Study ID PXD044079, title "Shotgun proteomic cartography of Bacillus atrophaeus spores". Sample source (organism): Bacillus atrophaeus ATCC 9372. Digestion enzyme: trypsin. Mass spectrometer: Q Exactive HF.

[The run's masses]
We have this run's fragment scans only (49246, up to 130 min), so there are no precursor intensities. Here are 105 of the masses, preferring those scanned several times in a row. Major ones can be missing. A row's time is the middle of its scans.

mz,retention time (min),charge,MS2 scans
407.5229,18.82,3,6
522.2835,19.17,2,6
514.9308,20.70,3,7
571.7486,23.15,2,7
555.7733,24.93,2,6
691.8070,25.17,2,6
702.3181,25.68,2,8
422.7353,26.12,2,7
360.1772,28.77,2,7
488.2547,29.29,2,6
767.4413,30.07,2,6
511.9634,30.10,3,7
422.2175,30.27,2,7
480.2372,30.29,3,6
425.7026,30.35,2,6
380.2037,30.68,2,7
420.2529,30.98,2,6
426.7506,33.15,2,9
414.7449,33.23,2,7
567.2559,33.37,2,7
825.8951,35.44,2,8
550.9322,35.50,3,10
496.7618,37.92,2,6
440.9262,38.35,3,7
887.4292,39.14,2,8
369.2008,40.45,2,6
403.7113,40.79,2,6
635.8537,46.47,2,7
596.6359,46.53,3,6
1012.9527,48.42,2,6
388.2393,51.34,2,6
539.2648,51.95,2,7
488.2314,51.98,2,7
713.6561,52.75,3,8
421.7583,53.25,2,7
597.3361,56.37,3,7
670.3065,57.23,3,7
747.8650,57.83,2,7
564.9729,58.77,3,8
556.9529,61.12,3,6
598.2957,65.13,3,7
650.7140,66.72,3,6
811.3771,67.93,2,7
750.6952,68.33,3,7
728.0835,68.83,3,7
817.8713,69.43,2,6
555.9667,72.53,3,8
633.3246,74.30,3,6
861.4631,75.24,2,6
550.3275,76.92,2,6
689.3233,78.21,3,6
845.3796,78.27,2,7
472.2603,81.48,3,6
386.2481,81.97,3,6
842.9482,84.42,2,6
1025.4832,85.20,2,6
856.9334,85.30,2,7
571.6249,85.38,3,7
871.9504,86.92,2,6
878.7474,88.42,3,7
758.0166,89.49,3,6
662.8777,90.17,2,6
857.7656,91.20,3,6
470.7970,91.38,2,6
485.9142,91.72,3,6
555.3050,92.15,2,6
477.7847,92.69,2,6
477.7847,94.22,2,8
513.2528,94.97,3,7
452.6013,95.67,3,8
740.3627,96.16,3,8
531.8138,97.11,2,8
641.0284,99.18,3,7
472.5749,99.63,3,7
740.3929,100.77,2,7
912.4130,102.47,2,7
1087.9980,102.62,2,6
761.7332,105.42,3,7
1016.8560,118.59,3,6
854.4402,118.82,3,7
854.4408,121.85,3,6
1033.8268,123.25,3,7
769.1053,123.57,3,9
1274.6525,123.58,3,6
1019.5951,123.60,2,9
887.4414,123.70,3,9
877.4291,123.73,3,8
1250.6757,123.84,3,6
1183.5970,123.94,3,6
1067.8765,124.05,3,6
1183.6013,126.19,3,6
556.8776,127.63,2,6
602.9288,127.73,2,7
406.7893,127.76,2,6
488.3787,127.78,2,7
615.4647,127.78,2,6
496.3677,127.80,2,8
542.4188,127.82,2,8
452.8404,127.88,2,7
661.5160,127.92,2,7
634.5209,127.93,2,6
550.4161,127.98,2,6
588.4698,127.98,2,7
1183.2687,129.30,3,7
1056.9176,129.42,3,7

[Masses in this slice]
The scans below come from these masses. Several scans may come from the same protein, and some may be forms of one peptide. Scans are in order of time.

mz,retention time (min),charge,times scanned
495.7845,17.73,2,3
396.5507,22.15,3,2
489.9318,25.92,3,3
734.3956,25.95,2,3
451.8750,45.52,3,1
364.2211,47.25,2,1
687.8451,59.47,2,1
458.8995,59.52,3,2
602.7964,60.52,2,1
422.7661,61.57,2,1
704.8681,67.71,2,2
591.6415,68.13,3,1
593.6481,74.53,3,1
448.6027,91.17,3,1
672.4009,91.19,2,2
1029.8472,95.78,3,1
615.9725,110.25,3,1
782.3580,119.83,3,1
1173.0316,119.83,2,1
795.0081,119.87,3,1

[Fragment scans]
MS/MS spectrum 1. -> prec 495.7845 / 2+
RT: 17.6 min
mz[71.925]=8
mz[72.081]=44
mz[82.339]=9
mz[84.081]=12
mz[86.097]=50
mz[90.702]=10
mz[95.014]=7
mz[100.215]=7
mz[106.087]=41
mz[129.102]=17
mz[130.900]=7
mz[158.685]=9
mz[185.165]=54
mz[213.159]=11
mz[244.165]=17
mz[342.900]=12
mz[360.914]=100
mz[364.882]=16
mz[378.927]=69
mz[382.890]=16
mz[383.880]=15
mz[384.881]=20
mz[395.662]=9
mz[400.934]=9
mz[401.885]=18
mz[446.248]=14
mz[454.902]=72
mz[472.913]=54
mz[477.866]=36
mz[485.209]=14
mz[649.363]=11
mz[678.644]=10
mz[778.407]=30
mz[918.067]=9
What it could be:
- VIEKNYPK | 99%
Peaks accounted for: 244.17 y2 | 649.36 y5 | 778.41 y6 | 446.25 y7++ | 213.16 b2 | 129.10 y1-H2O | 185.17 a2 | 72.08 V immonium | 84.08 K-NH3 immonium | 86.10 L/I immonium

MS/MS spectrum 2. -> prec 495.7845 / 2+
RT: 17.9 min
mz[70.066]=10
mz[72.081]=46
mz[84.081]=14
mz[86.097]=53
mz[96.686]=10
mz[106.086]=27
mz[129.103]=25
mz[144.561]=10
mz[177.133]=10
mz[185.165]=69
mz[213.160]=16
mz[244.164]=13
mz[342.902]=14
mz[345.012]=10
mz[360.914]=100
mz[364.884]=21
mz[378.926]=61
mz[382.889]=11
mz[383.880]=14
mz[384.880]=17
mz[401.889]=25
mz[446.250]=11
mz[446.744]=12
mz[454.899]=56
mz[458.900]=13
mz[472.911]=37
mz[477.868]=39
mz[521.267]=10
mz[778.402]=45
Same precursor as scan 1 and at about the same time. Shared peaks include scan 1's b2, y2, y6 and y7++.
What it could be:
- VIEKNYPK | 98%
Peaks accounted for: 244.16 y2 | 521.27 y4 | 778.40 y6 | 446.25 y7++ | 213.16 b2 | 129.10 y1-H2O | 185.17 a2 | 70.07 P immonium | 72.08 V immonium | 84.08 K-NH3 immonium | 86.10 L/I immonium

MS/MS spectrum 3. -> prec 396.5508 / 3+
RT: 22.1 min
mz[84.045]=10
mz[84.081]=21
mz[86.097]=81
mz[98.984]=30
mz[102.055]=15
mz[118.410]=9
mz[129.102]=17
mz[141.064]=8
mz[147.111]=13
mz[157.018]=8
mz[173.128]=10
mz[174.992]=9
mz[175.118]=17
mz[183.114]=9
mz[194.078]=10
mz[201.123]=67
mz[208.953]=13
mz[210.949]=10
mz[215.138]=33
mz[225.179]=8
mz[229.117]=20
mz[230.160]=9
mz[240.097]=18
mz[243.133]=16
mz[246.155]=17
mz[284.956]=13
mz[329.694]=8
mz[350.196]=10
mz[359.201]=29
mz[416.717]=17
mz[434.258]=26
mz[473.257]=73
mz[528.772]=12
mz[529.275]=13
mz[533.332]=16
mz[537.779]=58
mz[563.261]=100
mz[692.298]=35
What it could be:
- LELDEEKRR | 99%
Peaks accounted for: 175.12 y1 | 230.16 y3++ | 359.20 y5++ | 416.72 y6++ | 473.26 y7++ | 537.78 y8++ | 243.13 b2 | 350.20 y5-H2O++ | 528.77 y8-H2O++ | 215.14 a2 | 201.12 internal LD-CO | 229.12 internal LD | 84.05 E-H2O immonium | 84.08 K-NH3 immonium | 86.10 L/I immonium | 102.06 E immonium | 529.28 y8-H2O++ isotope

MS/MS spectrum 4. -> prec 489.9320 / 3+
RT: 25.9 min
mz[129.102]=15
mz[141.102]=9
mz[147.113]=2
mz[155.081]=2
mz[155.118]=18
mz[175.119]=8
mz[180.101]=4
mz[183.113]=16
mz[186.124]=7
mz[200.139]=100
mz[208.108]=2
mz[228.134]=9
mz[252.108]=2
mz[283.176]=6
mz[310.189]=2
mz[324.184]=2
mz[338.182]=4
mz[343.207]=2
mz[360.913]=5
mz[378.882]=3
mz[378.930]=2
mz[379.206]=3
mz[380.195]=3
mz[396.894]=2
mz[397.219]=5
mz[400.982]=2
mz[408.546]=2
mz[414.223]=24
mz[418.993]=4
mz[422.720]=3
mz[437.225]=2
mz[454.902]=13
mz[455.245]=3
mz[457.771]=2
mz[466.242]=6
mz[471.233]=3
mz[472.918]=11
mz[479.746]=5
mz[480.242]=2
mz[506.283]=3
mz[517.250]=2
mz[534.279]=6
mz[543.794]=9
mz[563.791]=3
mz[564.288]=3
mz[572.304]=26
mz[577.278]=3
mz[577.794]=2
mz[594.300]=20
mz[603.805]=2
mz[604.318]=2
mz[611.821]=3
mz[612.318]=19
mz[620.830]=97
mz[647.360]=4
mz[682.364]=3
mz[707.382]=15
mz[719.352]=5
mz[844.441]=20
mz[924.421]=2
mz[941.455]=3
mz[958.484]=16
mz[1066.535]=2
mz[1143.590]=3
What it could be:
- NIPGKNHLQQYR | 99%
Peaks accounted for: 175.12 y1 | 338.18 y2 | 466.24 y3 | 594.30 y4 | 707.38 y5 | 844.44 y6 | 422.72 y6++ | 958.48 y7 | 479.75 y7++ | 543.79 y8++ | 572.30 y9++ | 620.83 y10++ | 414.22 y10+++ | 228.13 b2 | 577.28 y4-NH3 | 941.46 y7-NH3 | 471.23 y7-NH3++ | 563.79 y9-NH3++ | 612.32 y10-NH3++ | 200.14 a2 | 155.08 internal PG | 186.12 internal GK | 252.11 internal NH | 283.18 internal PGK | 379.21 internal HLQ | 397.22 internal PGKN | 437.23 internal GKNH | 534.28 internal PGKNH | 647.36 internal PGKNHL | 564.29 y9-NH3++ isotope

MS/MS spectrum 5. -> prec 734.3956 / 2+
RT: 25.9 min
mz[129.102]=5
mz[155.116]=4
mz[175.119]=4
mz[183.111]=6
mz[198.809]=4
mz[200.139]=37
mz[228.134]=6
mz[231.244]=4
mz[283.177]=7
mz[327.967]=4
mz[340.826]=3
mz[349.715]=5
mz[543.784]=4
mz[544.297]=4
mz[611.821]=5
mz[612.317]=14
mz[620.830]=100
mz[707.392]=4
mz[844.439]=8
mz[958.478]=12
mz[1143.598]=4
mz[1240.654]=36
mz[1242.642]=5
The same neutral mass as scan 4, at another charge and at about the same time. Shared peaks include that scan's b2, y1, y5, y6, y7 and y10++.
What it could be:
- NIPGKNHLQQYR | 99%
Peaks accounted for: 175.12 y1 | 707.39 y5 | 844.44 y6 | 958.48 y7 | 1143.60 y9 | 1240.65 y10 | 620.83 y10++ | 228.13 b2 | 612.32 y10-NH3++ | 200.14 a2 | 283.18 internal PGK

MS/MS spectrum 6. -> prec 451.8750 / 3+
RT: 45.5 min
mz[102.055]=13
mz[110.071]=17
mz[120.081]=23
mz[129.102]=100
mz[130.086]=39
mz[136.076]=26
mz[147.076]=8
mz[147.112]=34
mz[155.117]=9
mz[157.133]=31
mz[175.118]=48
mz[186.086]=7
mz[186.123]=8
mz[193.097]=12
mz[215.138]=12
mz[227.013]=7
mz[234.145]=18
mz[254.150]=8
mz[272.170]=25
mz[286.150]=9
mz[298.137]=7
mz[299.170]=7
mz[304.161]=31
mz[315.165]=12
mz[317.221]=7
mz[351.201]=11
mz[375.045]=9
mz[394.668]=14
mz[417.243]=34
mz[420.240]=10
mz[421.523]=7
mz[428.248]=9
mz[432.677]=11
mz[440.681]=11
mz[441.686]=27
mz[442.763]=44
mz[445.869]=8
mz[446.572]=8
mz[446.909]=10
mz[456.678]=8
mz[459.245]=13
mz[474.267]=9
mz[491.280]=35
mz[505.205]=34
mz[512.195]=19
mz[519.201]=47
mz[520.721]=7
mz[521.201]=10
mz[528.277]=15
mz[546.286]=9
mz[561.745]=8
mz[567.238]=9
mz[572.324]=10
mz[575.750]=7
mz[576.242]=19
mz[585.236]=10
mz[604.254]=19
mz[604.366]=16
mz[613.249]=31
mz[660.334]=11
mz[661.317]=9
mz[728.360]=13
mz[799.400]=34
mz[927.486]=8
What it could be: none found

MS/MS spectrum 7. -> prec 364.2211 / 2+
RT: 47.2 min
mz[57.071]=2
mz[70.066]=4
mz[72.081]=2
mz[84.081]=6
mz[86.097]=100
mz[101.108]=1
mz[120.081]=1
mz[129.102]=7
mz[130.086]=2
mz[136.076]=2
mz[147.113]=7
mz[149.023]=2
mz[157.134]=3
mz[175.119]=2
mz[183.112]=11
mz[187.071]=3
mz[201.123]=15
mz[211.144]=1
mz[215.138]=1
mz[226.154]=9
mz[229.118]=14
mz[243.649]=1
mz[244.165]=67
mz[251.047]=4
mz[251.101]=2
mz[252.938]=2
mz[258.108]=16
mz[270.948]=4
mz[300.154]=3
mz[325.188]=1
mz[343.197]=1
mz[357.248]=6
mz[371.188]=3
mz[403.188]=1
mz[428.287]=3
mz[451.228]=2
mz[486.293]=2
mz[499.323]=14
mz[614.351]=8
What it could be:
- LDAALPK | 99%
Peaks accounted for: 147.11 y1 | 244.17 y2 | 357.25 y3 | 428.29 y4 | 499.32 y5 | 614.35 y6 | 229.12 b2 | 300.15 b3 | 371.19 b4 | 129.10 y1-H2O | 130.09 y1-NH3 | 226.15 y2-H2O | 201.12 a2 | 343.20 a4 | 187.07 internal DA | 211.14 internal LP | 258.11 internal DAA | 70.07 P immonium | 84.08 K-NH3 immonium | 86.10 L/I immonium | 101.11 K immonium

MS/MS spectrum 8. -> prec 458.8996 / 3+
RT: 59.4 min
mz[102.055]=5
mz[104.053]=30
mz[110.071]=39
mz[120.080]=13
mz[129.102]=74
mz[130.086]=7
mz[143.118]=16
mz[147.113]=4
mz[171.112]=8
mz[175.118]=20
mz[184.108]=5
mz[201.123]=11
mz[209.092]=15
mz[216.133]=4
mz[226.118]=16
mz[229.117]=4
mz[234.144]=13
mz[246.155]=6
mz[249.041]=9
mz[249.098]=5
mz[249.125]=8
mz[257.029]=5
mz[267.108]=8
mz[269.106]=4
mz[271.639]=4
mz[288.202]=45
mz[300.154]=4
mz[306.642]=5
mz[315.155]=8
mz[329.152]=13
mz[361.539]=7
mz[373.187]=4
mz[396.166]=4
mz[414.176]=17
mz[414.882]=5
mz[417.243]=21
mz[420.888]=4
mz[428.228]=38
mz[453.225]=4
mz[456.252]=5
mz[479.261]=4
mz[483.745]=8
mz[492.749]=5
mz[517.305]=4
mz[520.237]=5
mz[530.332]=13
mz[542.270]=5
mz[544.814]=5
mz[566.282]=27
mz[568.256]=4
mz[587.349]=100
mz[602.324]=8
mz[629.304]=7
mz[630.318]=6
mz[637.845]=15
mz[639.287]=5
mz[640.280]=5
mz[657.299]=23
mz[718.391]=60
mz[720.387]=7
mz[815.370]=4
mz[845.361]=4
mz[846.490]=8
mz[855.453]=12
What it could be:
- DKFEHMGIEIR | 99%
Peaks accounted for: 175.12 y1 | 288.20 y2 | 417.24 y3 | 530.33 y4 | 587.35 y5 | 718.39 y6 | 855.45 y7 | 428.23 y7++ | 492.75 y8++ | 566.28 y9++ | 520.24 b4 | 657.30 b5 | 329.15 b5++ | 845.36 b7 | 483.75 y8-H2O++ | 226.12 b2-H2O | 373.19 b3-H2O | 639.29 b5-H2O | 414.18 b7-H2O++ | 216.13 a2 | 629.30 a5 | 453.23 parent-NH3+++ | 143.12 internal GI-CO | 171.11 internal GI | 249.10 internal EH-H2O | 267.11 internal EH | 269.11 internal HM | 300.15 internal GIE | 542.27 internal KFEH | 102.06 E immonium | 104.05 M immonium | 110.07 H immonium | 120.08 F immonium

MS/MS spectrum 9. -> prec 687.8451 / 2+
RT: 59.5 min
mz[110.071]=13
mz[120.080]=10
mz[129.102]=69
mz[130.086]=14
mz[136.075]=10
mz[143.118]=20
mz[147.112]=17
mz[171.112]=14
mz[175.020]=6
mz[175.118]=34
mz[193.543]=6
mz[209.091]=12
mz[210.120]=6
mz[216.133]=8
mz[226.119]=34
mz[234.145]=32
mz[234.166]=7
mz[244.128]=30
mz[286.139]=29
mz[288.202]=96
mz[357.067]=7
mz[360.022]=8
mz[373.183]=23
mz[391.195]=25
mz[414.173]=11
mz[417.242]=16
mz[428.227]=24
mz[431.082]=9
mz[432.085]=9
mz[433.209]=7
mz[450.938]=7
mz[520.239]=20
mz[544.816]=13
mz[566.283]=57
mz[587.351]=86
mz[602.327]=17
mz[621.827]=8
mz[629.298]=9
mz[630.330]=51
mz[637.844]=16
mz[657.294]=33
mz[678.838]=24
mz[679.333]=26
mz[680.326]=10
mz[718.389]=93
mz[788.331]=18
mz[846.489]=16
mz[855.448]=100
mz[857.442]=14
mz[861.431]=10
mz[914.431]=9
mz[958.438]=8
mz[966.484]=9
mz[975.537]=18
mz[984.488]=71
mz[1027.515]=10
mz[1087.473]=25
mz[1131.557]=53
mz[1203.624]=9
Same neutral mass as scan 8, at another charge and at about the same time. The peaks in common include that scan's y1, y2, y3, y5, y6, y7, y7++ and y9++.
What it could be:
- DKFEHMGIEIR | 99%
Peaks accounted for: 175.12 y1 | 288.20 y2 | 417.24 y3 | 587.35 y5 | 718.39 y6 | 855.45 y7 | 428.23 y7++ | 984.49 y8 | 1131.56 y9 | 566.28 y9++ | 630.33 y10++ | 244.13 b2 | 391.20 b3 | 520.24 b4 | 657.29 b5 | 788.33 b6 | 958.44 b8 | 1087.47 b9 | 966.48 y8-H2O | 226.12 b2-H2O | 373.18 b3-H2O | 414.17 b7-H2O++ | 216.13 a2 | 629.30 a5 | 678.84 parent-H2O++ | 679.33 parent-NH3++ | 143.12 internal GI-CO | 171.11 internal GI | 110.07 H immonium | 120.08 F immonium

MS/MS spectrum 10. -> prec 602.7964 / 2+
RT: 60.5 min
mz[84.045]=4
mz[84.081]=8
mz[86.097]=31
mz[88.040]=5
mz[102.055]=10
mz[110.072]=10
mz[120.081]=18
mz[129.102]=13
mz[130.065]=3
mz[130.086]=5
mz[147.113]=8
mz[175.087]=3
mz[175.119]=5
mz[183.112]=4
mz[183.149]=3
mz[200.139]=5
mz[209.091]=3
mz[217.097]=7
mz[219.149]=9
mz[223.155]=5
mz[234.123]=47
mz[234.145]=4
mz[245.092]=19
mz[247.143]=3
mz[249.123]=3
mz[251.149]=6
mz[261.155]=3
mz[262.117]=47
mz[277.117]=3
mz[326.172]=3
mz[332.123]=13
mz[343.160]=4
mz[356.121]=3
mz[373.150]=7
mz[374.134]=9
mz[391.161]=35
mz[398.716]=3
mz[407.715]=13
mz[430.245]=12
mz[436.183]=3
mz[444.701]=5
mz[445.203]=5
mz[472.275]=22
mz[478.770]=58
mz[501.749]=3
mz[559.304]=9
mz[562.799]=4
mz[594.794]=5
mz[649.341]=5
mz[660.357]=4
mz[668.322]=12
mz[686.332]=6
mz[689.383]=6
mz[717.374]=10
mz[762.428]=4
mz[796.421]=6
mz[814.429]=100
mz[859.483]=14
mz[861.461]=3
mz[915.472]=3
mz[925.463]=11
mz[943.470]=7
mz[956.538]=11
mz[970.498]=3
What it could be:
- NFEPGTSPLDK | 99%
Peaks accounted for: 147.11 y1 | 472.28 y4 | 559.30 y5 | 660.36 y6 | 717.37 y7 | 814.43 y8 | 407.72 y8++ | 262.12 b2 | 391.16 b3 | 129.10 y1-H2O | 130.09 y1-NH3 | 796.42 y8-H2O | 398.72 y8-H2O++ | 925.46 y9-H2O | 245.09 b2-NH3 | 373.15 b3-H2O | 374.13 b3-NH3 | 234.12 a2 | 249.12 internal FE-CO | 277.12 internal FE | 326.17 internal PLD | 343.16 internal PGTS | 84.05 E-H2O immonium | 84.08 K-NH3 immonium | 86.10 L/I immonium | 88.04 D immonium | 102.06 E immonium | 120.08 F immonium

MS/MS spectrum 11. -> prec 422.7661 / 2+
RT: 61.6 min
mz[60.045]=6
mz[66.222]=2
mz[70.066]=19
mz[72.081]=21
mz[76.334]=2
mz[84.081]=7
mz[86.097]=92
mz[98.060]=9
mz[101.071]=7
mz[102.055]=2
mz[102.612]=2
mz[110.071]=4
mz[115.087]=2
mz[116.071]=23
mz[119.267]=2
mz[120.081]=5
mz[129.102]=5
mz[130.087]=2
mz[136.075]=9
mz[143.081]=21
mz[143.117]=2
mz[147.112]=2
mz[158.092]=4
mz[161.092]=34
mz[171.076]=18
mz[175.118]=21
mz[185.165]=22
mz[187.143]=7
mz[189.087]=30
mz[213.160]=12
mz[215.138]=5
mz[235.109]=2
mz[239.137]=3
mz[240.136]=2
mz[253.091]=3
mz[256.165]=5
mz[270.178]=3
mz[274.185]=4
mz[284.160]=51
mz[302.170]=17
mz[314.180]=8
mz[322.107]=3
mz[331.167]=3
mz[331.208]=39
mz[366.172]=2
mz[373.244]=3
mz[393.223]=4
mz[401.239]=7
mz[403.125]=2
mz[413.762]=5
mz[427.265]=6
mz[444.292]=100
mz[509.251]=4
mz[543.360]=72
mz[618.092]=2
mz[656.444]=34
What it could be:
- STLVIGVR | 99%
Peaks accounted for: 175.12 y1 | 274.19 y2 | 331.21 y3 | 444.29 y4 | 543.36 y5 | 656.44 y6 | 189.09 b2 | 302.17 b3 | 401.24 b4 | 158.09 y1-NH3 | 314.18 y3-NH3 | 427.27 y4-NH3 | 171.08 b2-H2O | 284.16 b3-H2O | 60.05 a1 | 161.09 a2 | 373.24 a4 | 413.76 parent-H2O++ | 185.17 internal LV-CO | 187.14 internal TL-CO | 213.16 internal LV | 215.14 internal TL | 72.08 V immonium | 86.10 L/I immonium

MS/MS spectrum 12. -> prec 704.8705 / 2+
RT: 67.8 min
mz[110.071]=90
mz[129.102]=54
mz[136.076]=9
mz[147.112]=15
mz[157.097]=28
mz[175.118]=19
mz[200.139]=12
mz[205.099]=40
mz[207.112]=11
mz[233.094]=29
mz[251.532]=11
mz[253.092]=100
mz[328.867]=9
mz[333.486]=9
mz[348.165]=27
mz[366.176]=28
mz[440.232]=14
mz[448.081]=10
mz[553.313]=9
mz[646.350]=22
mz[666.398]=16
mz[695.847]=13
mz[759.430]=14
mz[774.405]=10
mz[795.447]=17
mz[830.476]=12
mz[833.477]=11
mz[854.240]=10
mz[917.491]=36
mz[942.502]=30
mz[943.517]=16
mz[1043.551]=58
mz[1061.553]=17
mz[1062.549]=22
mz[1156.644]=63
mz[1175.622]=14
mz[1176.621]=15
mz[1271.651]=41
What it could be:
- HDITFELIQHR | 99%
Peaks accounted for: 175.12 y1 | 440.23 y3 | 553.31 y4 | 666.40 y5 | 795.45 y6 | 942.50 y7 | 1043.55 y8 | 1156.64 y9 | 1271.65 y10 | 253.09 b2 | 366.18 b3 | 348.17 b3-H2O | 695.85 parent-H2O++ | 110.07 H immonium

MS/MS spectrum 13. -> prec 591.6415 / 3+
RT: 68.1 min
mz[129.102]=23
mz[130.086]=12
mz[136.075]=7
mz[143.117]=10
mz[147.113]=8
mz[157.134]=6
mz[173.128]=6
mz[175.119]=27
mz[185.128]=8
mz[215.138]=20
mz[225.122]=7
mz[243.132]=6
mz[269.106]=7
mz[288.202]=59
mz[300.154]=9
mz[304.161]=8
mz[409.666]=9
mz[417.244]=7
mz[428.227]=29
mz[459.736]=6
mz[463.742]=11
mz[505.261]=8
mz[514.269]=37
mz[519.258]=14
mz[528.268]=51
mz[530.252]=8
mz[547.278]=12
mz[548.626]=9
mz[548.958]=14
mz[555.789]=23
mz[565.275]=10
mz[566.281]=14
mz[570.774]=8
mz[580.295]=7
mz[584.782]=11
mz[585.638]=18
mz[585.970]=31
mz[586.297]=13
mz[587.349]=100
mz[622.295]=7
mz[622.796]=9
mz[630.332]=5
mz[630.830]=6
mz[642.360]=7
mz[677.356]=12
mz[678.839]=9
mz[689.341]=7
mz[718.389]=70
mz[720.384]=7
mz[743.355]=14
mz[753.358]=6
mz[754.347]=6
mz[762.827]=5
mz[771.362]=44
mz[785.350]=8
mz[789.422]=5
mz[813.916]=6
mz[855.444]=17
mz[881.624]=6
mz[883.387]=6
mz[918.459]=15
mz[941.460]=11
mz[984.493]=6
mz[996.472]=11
Relative to scan 8, this peptide measures about 398.23 Da heavier. Recurring here: scan 8's y1, y2, y3, y5, y6, y7, y7++ and y9++. Shifted by that mass, divided by the ion's charge: scan 8's b4 to 918.46 (b7 here), b5++ to 528.27 (b8++ here).
What it could be:
- ELRDKFEHMGIEIR | 99%
Peaks accounted for: 175.12 y1 | 288.20 y2 | 417.24 y3 | 587.35 y5 | 718.39 y6 | 855.44 y7 | 428.23 y7++ | 984.49 y8 | 566.28 y9++ | 630.33 y10++ | 548.63 y13+++ | 243.13 b2 | 514.27 b4 | 642.36 b5 | 789.42 b6 | 918.46 b7 | 459.74 b7++ | 528.27 b8++ | 622.30 b10++ | 678.84 b11++ | 743.36 b12++ | 813.92 y13-NH3++ | 225.12 b2-H2O | 519.26 b8-H2O++ | 584.78 b9-H2O++ | 215.14 a2 | 585.64 parent-H2O+++ | 585.97 parent-NH3+++ | 269.11 internal HM | 300.15 internal GIE | 548.96 y13+++ isotope | 622.80 b10++ isotope | 630.83 y10++ isotope

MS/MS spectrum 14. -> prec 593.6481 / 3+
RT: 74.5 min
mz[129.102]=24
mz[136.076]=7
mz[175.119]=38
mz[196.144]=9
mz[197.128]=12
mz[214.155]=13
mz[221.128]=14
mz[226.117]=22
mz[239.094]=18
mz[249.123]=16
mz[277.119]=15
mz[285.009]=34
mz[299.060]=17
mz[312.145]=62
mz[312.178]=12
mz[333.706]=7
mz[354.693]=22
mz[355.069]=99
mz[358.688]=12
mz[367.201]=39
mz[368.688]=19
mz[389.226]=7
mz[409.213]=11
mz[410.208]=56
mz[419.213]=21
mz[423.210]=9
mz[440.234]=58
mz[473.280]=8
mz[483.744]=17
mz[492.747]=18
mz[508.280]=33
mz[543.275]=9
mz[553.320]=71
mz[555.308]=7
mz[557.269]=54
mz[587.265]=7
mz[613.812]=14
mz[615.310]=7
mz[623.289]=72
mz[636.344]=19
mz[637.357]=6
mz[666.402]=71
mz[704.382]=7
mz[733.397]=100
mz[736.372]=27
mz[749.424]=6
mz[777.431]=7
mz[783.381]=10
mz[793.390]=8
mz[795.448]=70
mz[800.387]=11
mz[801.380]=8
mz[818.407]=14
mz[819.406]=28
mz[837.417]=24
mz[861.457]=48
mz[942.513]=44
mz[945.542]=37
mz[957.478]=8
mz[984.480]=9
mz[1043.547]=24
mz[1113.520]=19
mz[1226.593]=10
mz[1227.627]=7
Compared with scan 12, this peptide measures about 370.20 Da heavier. Recurring here: scan 12's y1, y3, y4, y5, y6, y7 and y8. Moved by the same mass: scan 12's b2 to 623.29 (b5 here), b3 to 736.37 (b6 here).
What it could be:
- DVRHDITFELIQHR | 99%
Peaks accounted for: 175.12 y1 | 312.18 y2 | 440.23 y3 | 553.32 y4 | 666.40 y5 | 333.71 y5++ | 795.45 y6 | 942.51 y7 | 1043.55 y8 | 636.34 y10++ | 555.31 y13+++ | 623.29 b5 | 312.15 b5++ | 736.37 b6 | 368.69 b6++ | 837.42 b7 | 419.21 b7++ | 984.48 b8 | 492.75 b8++ | 1113.52 b9 | 557.27 b9++ | 1226.59 b10 | 613.81 b10++ | 423.21 y3-NH3 | 777.43 y6-H2O | 389.23 y6-H2O++ | 819.41 b7-H2O | 410.21 b7-H2O++ | 483.74 b8-H2O++ | 221.13 internal TF-CO | 249.12 internal TF | 277.12 internal FE

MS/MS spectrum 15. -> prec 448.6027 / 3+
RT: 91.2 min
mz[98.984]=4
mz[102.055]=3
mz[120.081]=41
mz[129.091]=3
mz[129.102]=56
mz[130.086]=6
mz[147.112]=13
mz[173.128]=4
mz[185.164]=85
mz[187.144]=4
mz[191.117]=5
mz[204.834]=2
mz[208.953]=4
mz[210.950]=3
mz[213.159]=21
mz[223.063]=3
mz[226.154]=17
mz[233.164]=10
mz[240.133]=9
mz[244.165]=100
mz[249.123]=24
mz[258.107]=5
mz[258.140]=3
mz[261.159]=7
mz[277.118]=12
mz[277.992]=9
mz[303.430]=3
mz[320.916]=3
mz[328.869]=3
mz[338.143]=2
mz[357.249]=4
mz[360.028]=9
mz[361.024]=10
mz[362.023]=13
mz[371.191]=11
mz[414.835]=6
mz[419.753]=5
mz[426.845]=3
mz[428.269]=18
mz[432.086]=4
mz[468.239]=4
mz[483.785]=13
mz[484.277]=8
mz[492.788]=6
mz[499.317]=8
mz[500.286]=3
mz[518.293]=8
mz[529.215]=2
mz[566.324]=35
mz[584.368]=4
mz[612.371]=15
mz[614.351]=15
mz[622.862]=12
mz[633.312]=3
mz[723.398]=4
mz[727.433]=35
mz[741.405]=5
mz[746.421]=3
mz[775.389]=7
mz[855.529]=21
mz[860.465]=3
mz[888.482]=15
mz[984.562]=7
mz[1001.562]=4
Compared with scan 7, this peptide measures about 616.36 Da heavier. The peaks in common include scan 7's y1, y2, y3, y5 and y6.
What it could be:
- VLFEKLDAALPK | 99%
Peaks accounted for: 147.11 y1 | 244.17 y2 | 357.25 y3 | 499.32 y5 | 614.35 y6 | 727.43 y7 | 855.53 y8 | 428.27 y8++ | 984.56 y9 | 492.79 y9++ | 566.32 y10++ | 622.86 y11++ | 213.16 b2 | 129.10 y1-H2O | 130.09 y1-NH3 | 226.15 y2-H2O | 419.75 y8-NH3++ | 483.79 y9-H2O++ | 484.28 y9-NH3++ | 185.16 a2 | 233.16 internal LF-CO | 249.12 internal FE-CO | 258.11 internal DAA | 261.16 internal LF | 277.12 internal FE | 371.19 internal LDAA | 518.29 internal LFEK | 102.06 E immonium | 120.08 F immonium

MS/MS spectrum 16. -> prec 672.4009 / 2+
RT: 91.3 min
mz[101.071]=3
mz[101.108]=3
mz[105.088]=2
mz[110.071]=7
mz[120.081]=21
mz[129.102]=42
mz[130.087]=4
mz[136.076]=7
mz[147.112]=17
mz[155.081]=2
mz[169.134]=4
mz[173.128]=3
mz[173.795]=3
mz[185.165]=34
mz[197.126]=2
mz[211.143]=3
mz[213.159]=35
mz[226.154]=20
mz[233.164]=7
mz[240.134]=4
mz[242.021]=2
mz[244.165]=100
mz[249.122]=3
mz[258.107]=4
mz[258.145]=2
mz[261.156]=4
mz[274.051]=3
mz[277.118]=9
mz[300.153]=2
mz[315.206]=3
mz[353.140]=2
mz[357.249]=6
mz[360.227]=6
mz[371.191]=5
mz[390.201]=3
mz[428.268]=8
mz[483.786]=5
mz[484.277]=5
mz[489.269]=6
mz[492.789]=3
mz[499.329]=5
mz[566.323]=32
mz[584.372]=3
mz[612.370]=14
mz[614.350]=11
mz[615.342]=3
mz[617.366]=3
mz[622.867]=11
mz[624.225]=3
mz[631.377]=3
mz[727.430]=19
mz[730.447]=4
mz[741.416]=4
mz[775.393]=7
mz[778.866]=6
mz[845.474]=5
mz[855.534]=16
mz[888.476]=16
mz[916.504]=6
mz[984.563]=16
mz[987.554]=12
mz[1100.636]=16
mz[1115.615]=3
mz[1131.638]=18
The same neutral mass as scan 15, in a different charge state and at about the same time. Recurring here: scan 15's y6, y7, y8, y8++, y9, y9++, y10++ and y11++.
What it could be:
- VLFEKLDAALPK | 99%
Peaks accounted for: 147.11 y1 | 244.17 y2 | 357.25 y3 | 614.35 y6 | 727.43 y7 | 855.53 y8 | 428.27 y8++ | 984.56 y9 | 492.79 y9++ | 1131.64 y10 | 566.32 y10++ | 622.87 y11++ | 213.16 b2 | 360.23 b3 | 489.27 b4 | 617.37 b5 | 730.45 b6 | 845.47 b7 | 916.50 b8 | 987.55 b9 | 1100.64 b10 | 129.10 y1-H2O | 130.09 y1-NH3 | 226.15 y2-H2O | 483.79 y9-H2O++ | 484.28 y9-NH3++ | 185.17 a2 | 211.14 internal LP | 240.13 internal EK-H2O | 249.12 internal FE-CO | 258.11 internal DAA | 258.15 internal EK | 277.12 internal FE | 300.15 internal LDA | 371.19 internal LDAA | 390.20 internal LFE | 101.11 K immonium | 120.08 F immonium

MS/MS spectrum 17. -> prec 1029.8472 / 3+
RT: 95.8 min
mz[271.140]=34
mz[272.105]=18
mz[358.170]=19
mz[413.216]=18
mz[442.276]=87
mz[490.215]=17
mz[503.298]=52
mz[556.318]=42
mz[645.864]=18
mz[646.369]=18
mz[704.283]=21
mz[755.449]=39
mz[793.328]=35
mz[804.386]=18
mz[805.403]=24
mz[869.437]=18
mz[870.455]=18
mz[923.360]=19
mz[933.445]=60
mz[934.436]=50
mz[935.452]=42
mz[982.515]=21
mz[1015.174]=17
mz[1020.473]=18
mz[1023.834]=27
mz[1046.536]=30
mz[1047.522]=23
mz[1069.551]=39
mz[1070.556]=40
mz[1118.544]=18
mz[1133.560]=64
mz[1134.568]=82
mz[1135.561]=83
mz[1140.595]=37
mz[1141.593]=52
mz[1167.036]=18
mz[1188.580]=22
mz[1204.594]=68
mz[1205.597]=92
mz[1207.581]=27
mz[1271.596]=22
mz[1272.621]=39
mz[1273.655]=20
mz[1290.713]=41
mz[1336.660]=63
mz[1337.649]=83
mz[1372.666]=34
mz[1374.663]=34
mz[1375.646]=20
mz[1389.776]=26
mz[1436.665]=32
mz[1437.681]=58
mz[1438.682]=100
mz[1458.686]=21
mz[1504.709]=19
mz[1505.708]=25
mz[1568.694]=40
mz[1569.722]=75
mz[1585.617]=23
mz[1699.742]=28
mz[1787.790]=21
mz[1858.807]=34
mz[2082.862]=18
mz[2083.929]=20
What it could be:
- APDFTRFEASC[Carbamidomethyl]TSDIVGIDHLTHTLKR | 60%
- none of these | 40%
Peaks accounted for: 755.45 y6 | 503.30 y8++ | 1290.71 y11 | 645.86 y11++ | 1389.78 y12 | 793.33 b14++ | 1167.04 b21++ | 1118.54 y20-NH3++ | 1023.83 parent-H2O+++ | 646.37 y11++ isotope
Likely co-fragmented peptide: AQASMMTMASLEM[Oxidation]TNPAVR, charge 2, m/z 1028.47; its peaks: 271.14 b3 | 358.17 b4 | 442.28 y4 | 556.32 y5 | 933.45 y8 | 1133.56 y10 | 1204.59 y11

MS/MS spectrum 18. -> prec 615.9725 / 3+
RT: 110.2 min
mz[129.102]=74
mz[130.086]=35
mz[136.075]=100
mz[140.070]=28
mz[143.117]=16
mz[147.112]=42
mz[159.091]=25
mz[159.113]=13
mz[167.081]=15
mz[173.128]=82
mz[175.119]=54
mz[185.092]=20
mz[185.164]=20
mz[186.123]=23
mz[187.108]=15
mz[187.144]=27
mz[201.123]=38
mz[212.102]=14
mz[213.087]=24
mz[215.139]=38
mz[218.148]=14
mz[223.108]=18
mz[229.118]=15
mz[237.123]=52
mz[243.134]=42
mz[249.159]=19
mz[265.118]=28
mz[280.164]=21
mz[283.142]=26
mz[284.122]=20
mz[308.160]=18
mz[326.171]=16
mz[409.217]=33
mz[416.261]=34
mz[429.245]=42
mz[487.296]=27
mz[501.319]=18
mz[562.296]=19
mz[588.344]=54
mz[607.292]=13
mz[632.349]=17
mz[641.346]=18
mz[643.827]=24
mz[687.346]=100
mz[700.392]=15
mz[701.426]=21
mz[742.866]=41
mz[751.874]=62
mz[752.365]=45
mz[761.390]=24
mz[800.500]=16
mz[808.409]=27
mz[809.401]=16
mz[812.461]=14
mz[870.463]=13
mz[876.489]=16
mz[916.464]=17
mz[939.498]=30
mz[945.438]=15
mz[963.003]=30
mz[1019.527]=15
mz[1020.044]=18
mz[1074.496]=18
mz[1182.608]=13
What it could be:
- ETLESYIDRYFPNAK | 99%
Peaks accounted for: 147.11 y1 | 218.15 y2 | 429.25 y4 | 562.30 y9++ | 643.83 y10++ | 687.35 y11++ | 751.87 y12++ | 808.41 y13++ | 129.10 y1-H2O | 130.09 y1-NH3 | 201.12 y2-NH3 | 742.87 y12-H2O++ | 213.09 b2-H2O | 326.17 b3-H2O | 283.14 internal PNA | 136.08 Y immonium

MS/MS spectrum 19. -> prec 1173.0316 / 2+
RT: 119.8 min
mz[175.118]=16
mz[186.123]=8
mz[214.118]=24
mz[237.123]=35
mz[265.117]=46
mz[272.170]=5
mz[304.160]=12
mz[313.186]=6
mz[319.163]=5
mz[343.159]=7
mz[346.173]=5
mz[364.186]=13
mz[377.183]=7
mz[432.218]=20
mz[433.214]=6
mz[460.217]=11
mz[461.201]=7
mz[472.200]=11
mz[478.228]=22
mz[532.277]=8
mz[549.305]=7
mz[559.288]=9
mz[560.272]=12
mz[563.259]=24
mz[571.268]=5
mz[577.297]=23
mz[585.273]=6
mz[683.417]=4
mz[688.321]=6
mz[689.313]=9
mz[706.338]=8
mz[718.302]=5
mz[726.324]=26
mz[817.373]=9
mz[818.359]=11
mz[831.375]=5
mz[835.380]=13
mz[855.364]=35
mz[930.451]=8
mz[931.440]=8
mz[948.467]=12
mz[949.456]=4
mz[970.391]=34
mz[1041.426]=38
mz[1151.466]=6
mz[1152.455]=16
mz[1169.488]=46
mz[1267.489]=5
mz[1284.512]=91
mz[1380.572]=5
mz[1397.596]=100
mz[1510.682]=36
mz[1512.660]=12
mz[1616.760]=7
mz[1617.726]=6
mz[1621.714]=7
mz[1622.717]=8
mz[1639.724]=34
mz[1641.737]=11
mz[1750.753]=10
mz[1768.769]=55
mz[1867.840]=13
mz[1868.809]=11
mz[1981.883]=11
What it could be:
- TYVNVEEILDQADEYMQER | 99%
Peaks accounted for: 175.12 y1 | 304.16 y2 | 432.22 y3 | 563.26 y4 | 726.32 y5 | 855.36 y6 | 970.39 y7 | 1041.43 y8 | 1169.49 y9 | 1284.51 y10 | 1397.60 y11 | 1510.68 y12 | 1639.72 y13 | 1768.77 y14 | 1867.84 y15 | 1981.88 y16 | 265.12 b2 | 364.19 b3 | 478.23 b4 | 577.30 b5 | 706.34 b6 | 835.38 b7 | 948.47 b8 | 1151.47 y9-H2O | 1152.46 y9-NH3 | 1267.49 y10-NH3 | 1380.57 y11-NH3 | 1621.71 y13-H2O | 1750.75 y14-H2O | 346.17 b3-H2O | 460.22 b4-H2O | 461.20 b4-NH3 | 559.29 b5-H2O | 560.27 b5-NH3 | 688.32 b6-H2O | 689.31 b6-NH3 | 817.37 b7-H2O | 818.36 b7-NH3 | 930.45 b8-H2O | 931.44 b8-NH3 | 237.12 a2 | 549.31 a5 | 186.12 internal VN-CO | 214.12 internal VN | 313.19 internal VNV | 343.16 internal NVE | 377.18 internal YVN | 472.20 internal NVEE | 1622.72 y13-H2O isotope

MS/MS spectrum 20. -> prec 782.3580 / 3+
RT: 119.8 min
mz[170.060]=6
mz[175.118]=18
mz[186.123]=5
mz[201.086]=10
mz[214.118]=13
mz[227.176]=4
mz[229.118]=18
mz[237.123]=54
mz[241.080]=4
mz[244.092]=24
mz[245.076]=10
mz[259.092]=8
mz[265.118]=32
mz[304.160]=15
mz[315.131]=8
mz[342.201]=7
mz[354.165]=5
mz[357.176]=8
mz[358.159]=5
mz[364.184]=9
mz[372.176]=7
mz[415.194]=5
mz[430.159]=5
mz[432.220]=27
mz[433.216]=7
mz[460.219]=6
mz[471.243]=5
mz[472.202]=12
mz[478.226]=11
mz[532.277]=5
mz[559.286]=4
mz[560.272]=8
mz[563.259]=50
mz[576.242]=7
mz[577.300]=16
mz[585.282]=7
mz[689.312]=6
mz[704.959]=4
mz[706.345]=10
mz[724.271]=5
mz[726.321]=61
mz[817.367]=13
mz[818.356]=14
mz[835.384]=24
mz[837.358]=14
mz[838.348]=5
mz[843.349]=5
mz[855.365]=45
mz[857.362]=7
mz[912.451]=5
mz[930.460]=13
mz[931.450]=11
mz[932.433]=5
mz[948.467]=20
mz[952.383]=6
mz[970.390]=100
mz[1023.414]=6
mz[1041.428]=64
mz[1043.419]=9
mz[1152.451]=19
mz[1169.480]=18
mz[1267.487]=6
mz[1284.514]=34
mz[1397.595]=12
The same neutral mass as scan 19, at another charge and at about the same time. Recurring here: scan 19's y4, y5, y6, y7, y8, y9, y10 and y11.
What it could be:
- TYVNVEEILDQADEYMQER | 99%
Peaks accounted for: 175.12 y1 | 304.16 y2 | 432.22 y3 | 563.26 y4 | 726.32 y5 | 855.37 y6 | 970.39 y7 | 1041.43 y8 | 1169.48 y9 | 1284.51 y10 | 1397.60 y11 | 265.12 b2 | 364.18 b3 | 478.23 b4 | 577.30 b5 | 706.35 b6 | 835.38 b7 | 948.47 b8 | 415.19 y3-NH3 | 837.36 y6-H2O | 952.38 y7-H2O | 1023.41 y8-H2O | 1152.45 y9-NH3 | 576.24 y9-H2O++ | 1267.49 y10-NH3 | 460.22 b4-H2O | 559.29 b5-H2O | 560.27 b5-NH3 | 689.31 b6-NH3 | 817.37 b7-H2O | 818.36 b7-NH3 | 930.46 b8-H2O | 237.12 a2 | 186.12 internal VN-CO | 214.12 internal VN | 227.18 internal IL | 229.12 internal VE | 241.08 internal EE-H2O | 244.09 internal DQ | 245.08 internal DE | 259.09 internal EE | 315.13 internal DQA | 342.20 internal ILD | 354.17 internal EEI-H2O | 357.18 internal LDQ | 358.16 internal VEE | 372.18 internal EEI | 430.16 internal DQAD | 471.24 internal VEEI | 472.20 internal NVEE

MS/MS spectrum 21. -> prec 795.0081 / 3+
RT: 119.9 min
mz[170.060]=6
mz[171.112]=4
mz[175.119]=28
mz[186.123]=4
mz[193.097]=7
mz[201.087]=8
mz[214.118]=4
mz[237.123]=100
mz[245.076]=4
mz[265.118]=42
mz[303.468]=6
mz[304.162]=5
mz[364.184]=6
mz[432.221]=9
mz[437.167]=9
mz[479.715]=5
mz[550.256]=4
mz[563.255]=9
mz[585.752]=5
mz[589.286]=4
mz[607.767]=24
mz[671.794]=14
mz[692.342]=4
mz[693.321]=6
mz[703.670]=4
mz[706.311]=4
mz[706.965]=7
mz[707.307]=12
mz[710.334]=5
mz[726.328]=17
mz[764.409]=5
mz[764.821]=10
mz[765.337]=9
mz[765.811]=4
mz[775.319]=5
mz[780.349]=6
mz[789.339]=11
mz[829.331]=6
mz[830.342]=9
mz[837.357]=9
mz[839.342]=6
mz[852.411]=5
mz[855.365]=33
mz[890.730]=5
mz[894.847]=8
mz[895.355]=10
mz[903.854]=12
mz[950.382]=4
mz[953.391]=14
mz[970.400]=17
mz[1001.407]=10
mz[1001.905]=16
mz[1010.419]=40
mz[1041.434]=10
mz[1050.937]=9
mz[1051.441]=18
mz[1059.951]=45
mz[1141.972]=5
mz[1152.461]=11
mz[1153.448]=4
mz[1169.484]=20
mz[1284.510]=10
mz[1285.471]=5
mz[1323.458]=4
Compared with scan 20, the neutral mass is about 37.95 Da heavier. Shared peaks include scan 20's y3, y4, y5, y6, y7, y8, y9 and y10.
What it could be:
- TYVNVEEILDQADEYMQER + a calcium ion in place of two protons (+37.947 Da) (site open) | 90%
Peaks accounted for: 175.12 y1 | 304.16 y2 | 432.22 y3 | 563.26 y4 | 726.33 y5 | 855.37 y6 | 970.40 y7 | 1041.43 y8 | 1169.48 y9 | 1284.51 y10 | 839.34 y13++ | 903.85 y14++ | 953.39 y15++ | 1010.42 y16++ | 1059.95 y17++ | 706.97 y17+++ | 265.12 b2 | 364.18 b3 | 837.36 y6-H2O | 1152.46 y9-NH3 | 830.34 y13-H2O++ | 894.85 y14-H2O++ | 895.36 y14-NH3++ | 1001.41 y16-H2O++ | 1001.91 y16-NH3++ | 1050.94 y17-H2O++ | 1051.44 y17-NH3++ | 237.12 a2 | 789.34 parent-NH3+++ | 186.12 internal VN-CO | 214.12 internal VN | 245.08 internal DE

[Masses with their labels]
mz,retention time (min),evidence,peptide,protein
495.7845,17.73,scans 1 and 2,VIEKNYPK,Spore photoproduct lyase (A0ABM5LVC8)
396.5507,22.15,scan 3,LELDEEKRR,Spore photoproduct lyase (A0ABM5LVC8)
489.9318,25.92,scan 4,NIPGKNHLQQYR,Spore photoproduct lyase (A0ABM5LVC8)
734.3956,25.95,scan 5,NIPGKNHLQQYR,Spore photoproduct lyase (A0ABM5LVC8)
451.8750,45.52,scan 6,unknown,-
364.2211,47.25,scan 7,LDAALPK,Spore photoproduct lyase (A0ABM5LVC8)
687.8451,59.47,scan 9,DKFEHMGIEIR,Spore photoproduct lyase (A0ABM5LVC8)
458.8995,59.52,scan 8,DKFEHMGIEIR,Spore photoproduct lyase (A0ABM5LVC8)
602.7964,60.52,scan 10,NFEPGTSPLDK,Spore photoproduct lyase (A0ABM5LVC8)
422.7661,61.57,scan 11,STLVIGVR,Spore photoproduct lyase (A0ABM5LVC8)
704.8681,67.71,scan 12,HDITFELIQHR,Spore photoproduct lyase (A0ABM5LVC8)
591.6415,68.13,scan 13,ELRDKFEHMGIEIR,Spore photoproduct lyase (A0ABM5LVC8)
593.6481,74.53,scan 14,DVRHDITFELIQHR,Spore photoproduct lyase (A0ABM5LVC8)
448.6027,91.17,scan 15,VLFEKLDAALPK,Spore photoproduct lyase (A0ABM5LVC8)
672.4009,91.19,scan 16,VLFEKLDAALPK,Spore photoproduct lyase (A0ABM5LVC8)
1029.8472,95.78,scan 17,APDFTRFEASC[Carbamidomethyl]TSDIVGIDHLTHTLKR (uncertain),"Spore photoproduct lyase (A0ABM5LVC8), if the peptide is right"
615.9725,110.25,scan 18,ETLESYIDRYFPNAK,Spore photoproduct lyase (A0ABM5LVC8)
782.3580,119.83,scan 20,TYVNVEEILDQADEYMQER,Spore photoproduct lyase (A0ABM5LVC8)
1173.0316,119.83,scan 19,TYVNVEEILDQADEYMQER,Spore photoproduct lyase (A0ABM5LVC8)
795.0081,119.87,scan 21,"TYVNVEEILDQADEYMQER and a calcium ion in place of two protons (+37.947 Da), position not fixed by the fragments",Spore photoproduct lyase (A0ABM5LVC8)

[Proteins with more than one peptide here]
- Scans 1, 2, 3, 4, 5, 7, 8, 9, 10, 11, 12, 13, 14, 15, 16, 18, 19, 20 and 21: 13 peptides of Spore photoproduct lyase (BATR1942_04730, A0ABM5LVC8). These scans cover residues 24-37, 47-58, 62-69, 112-130, 205-215, 249-274, 282-289, 292-300 and 323-337 of its 342 residues. Scan 17 may belong here too.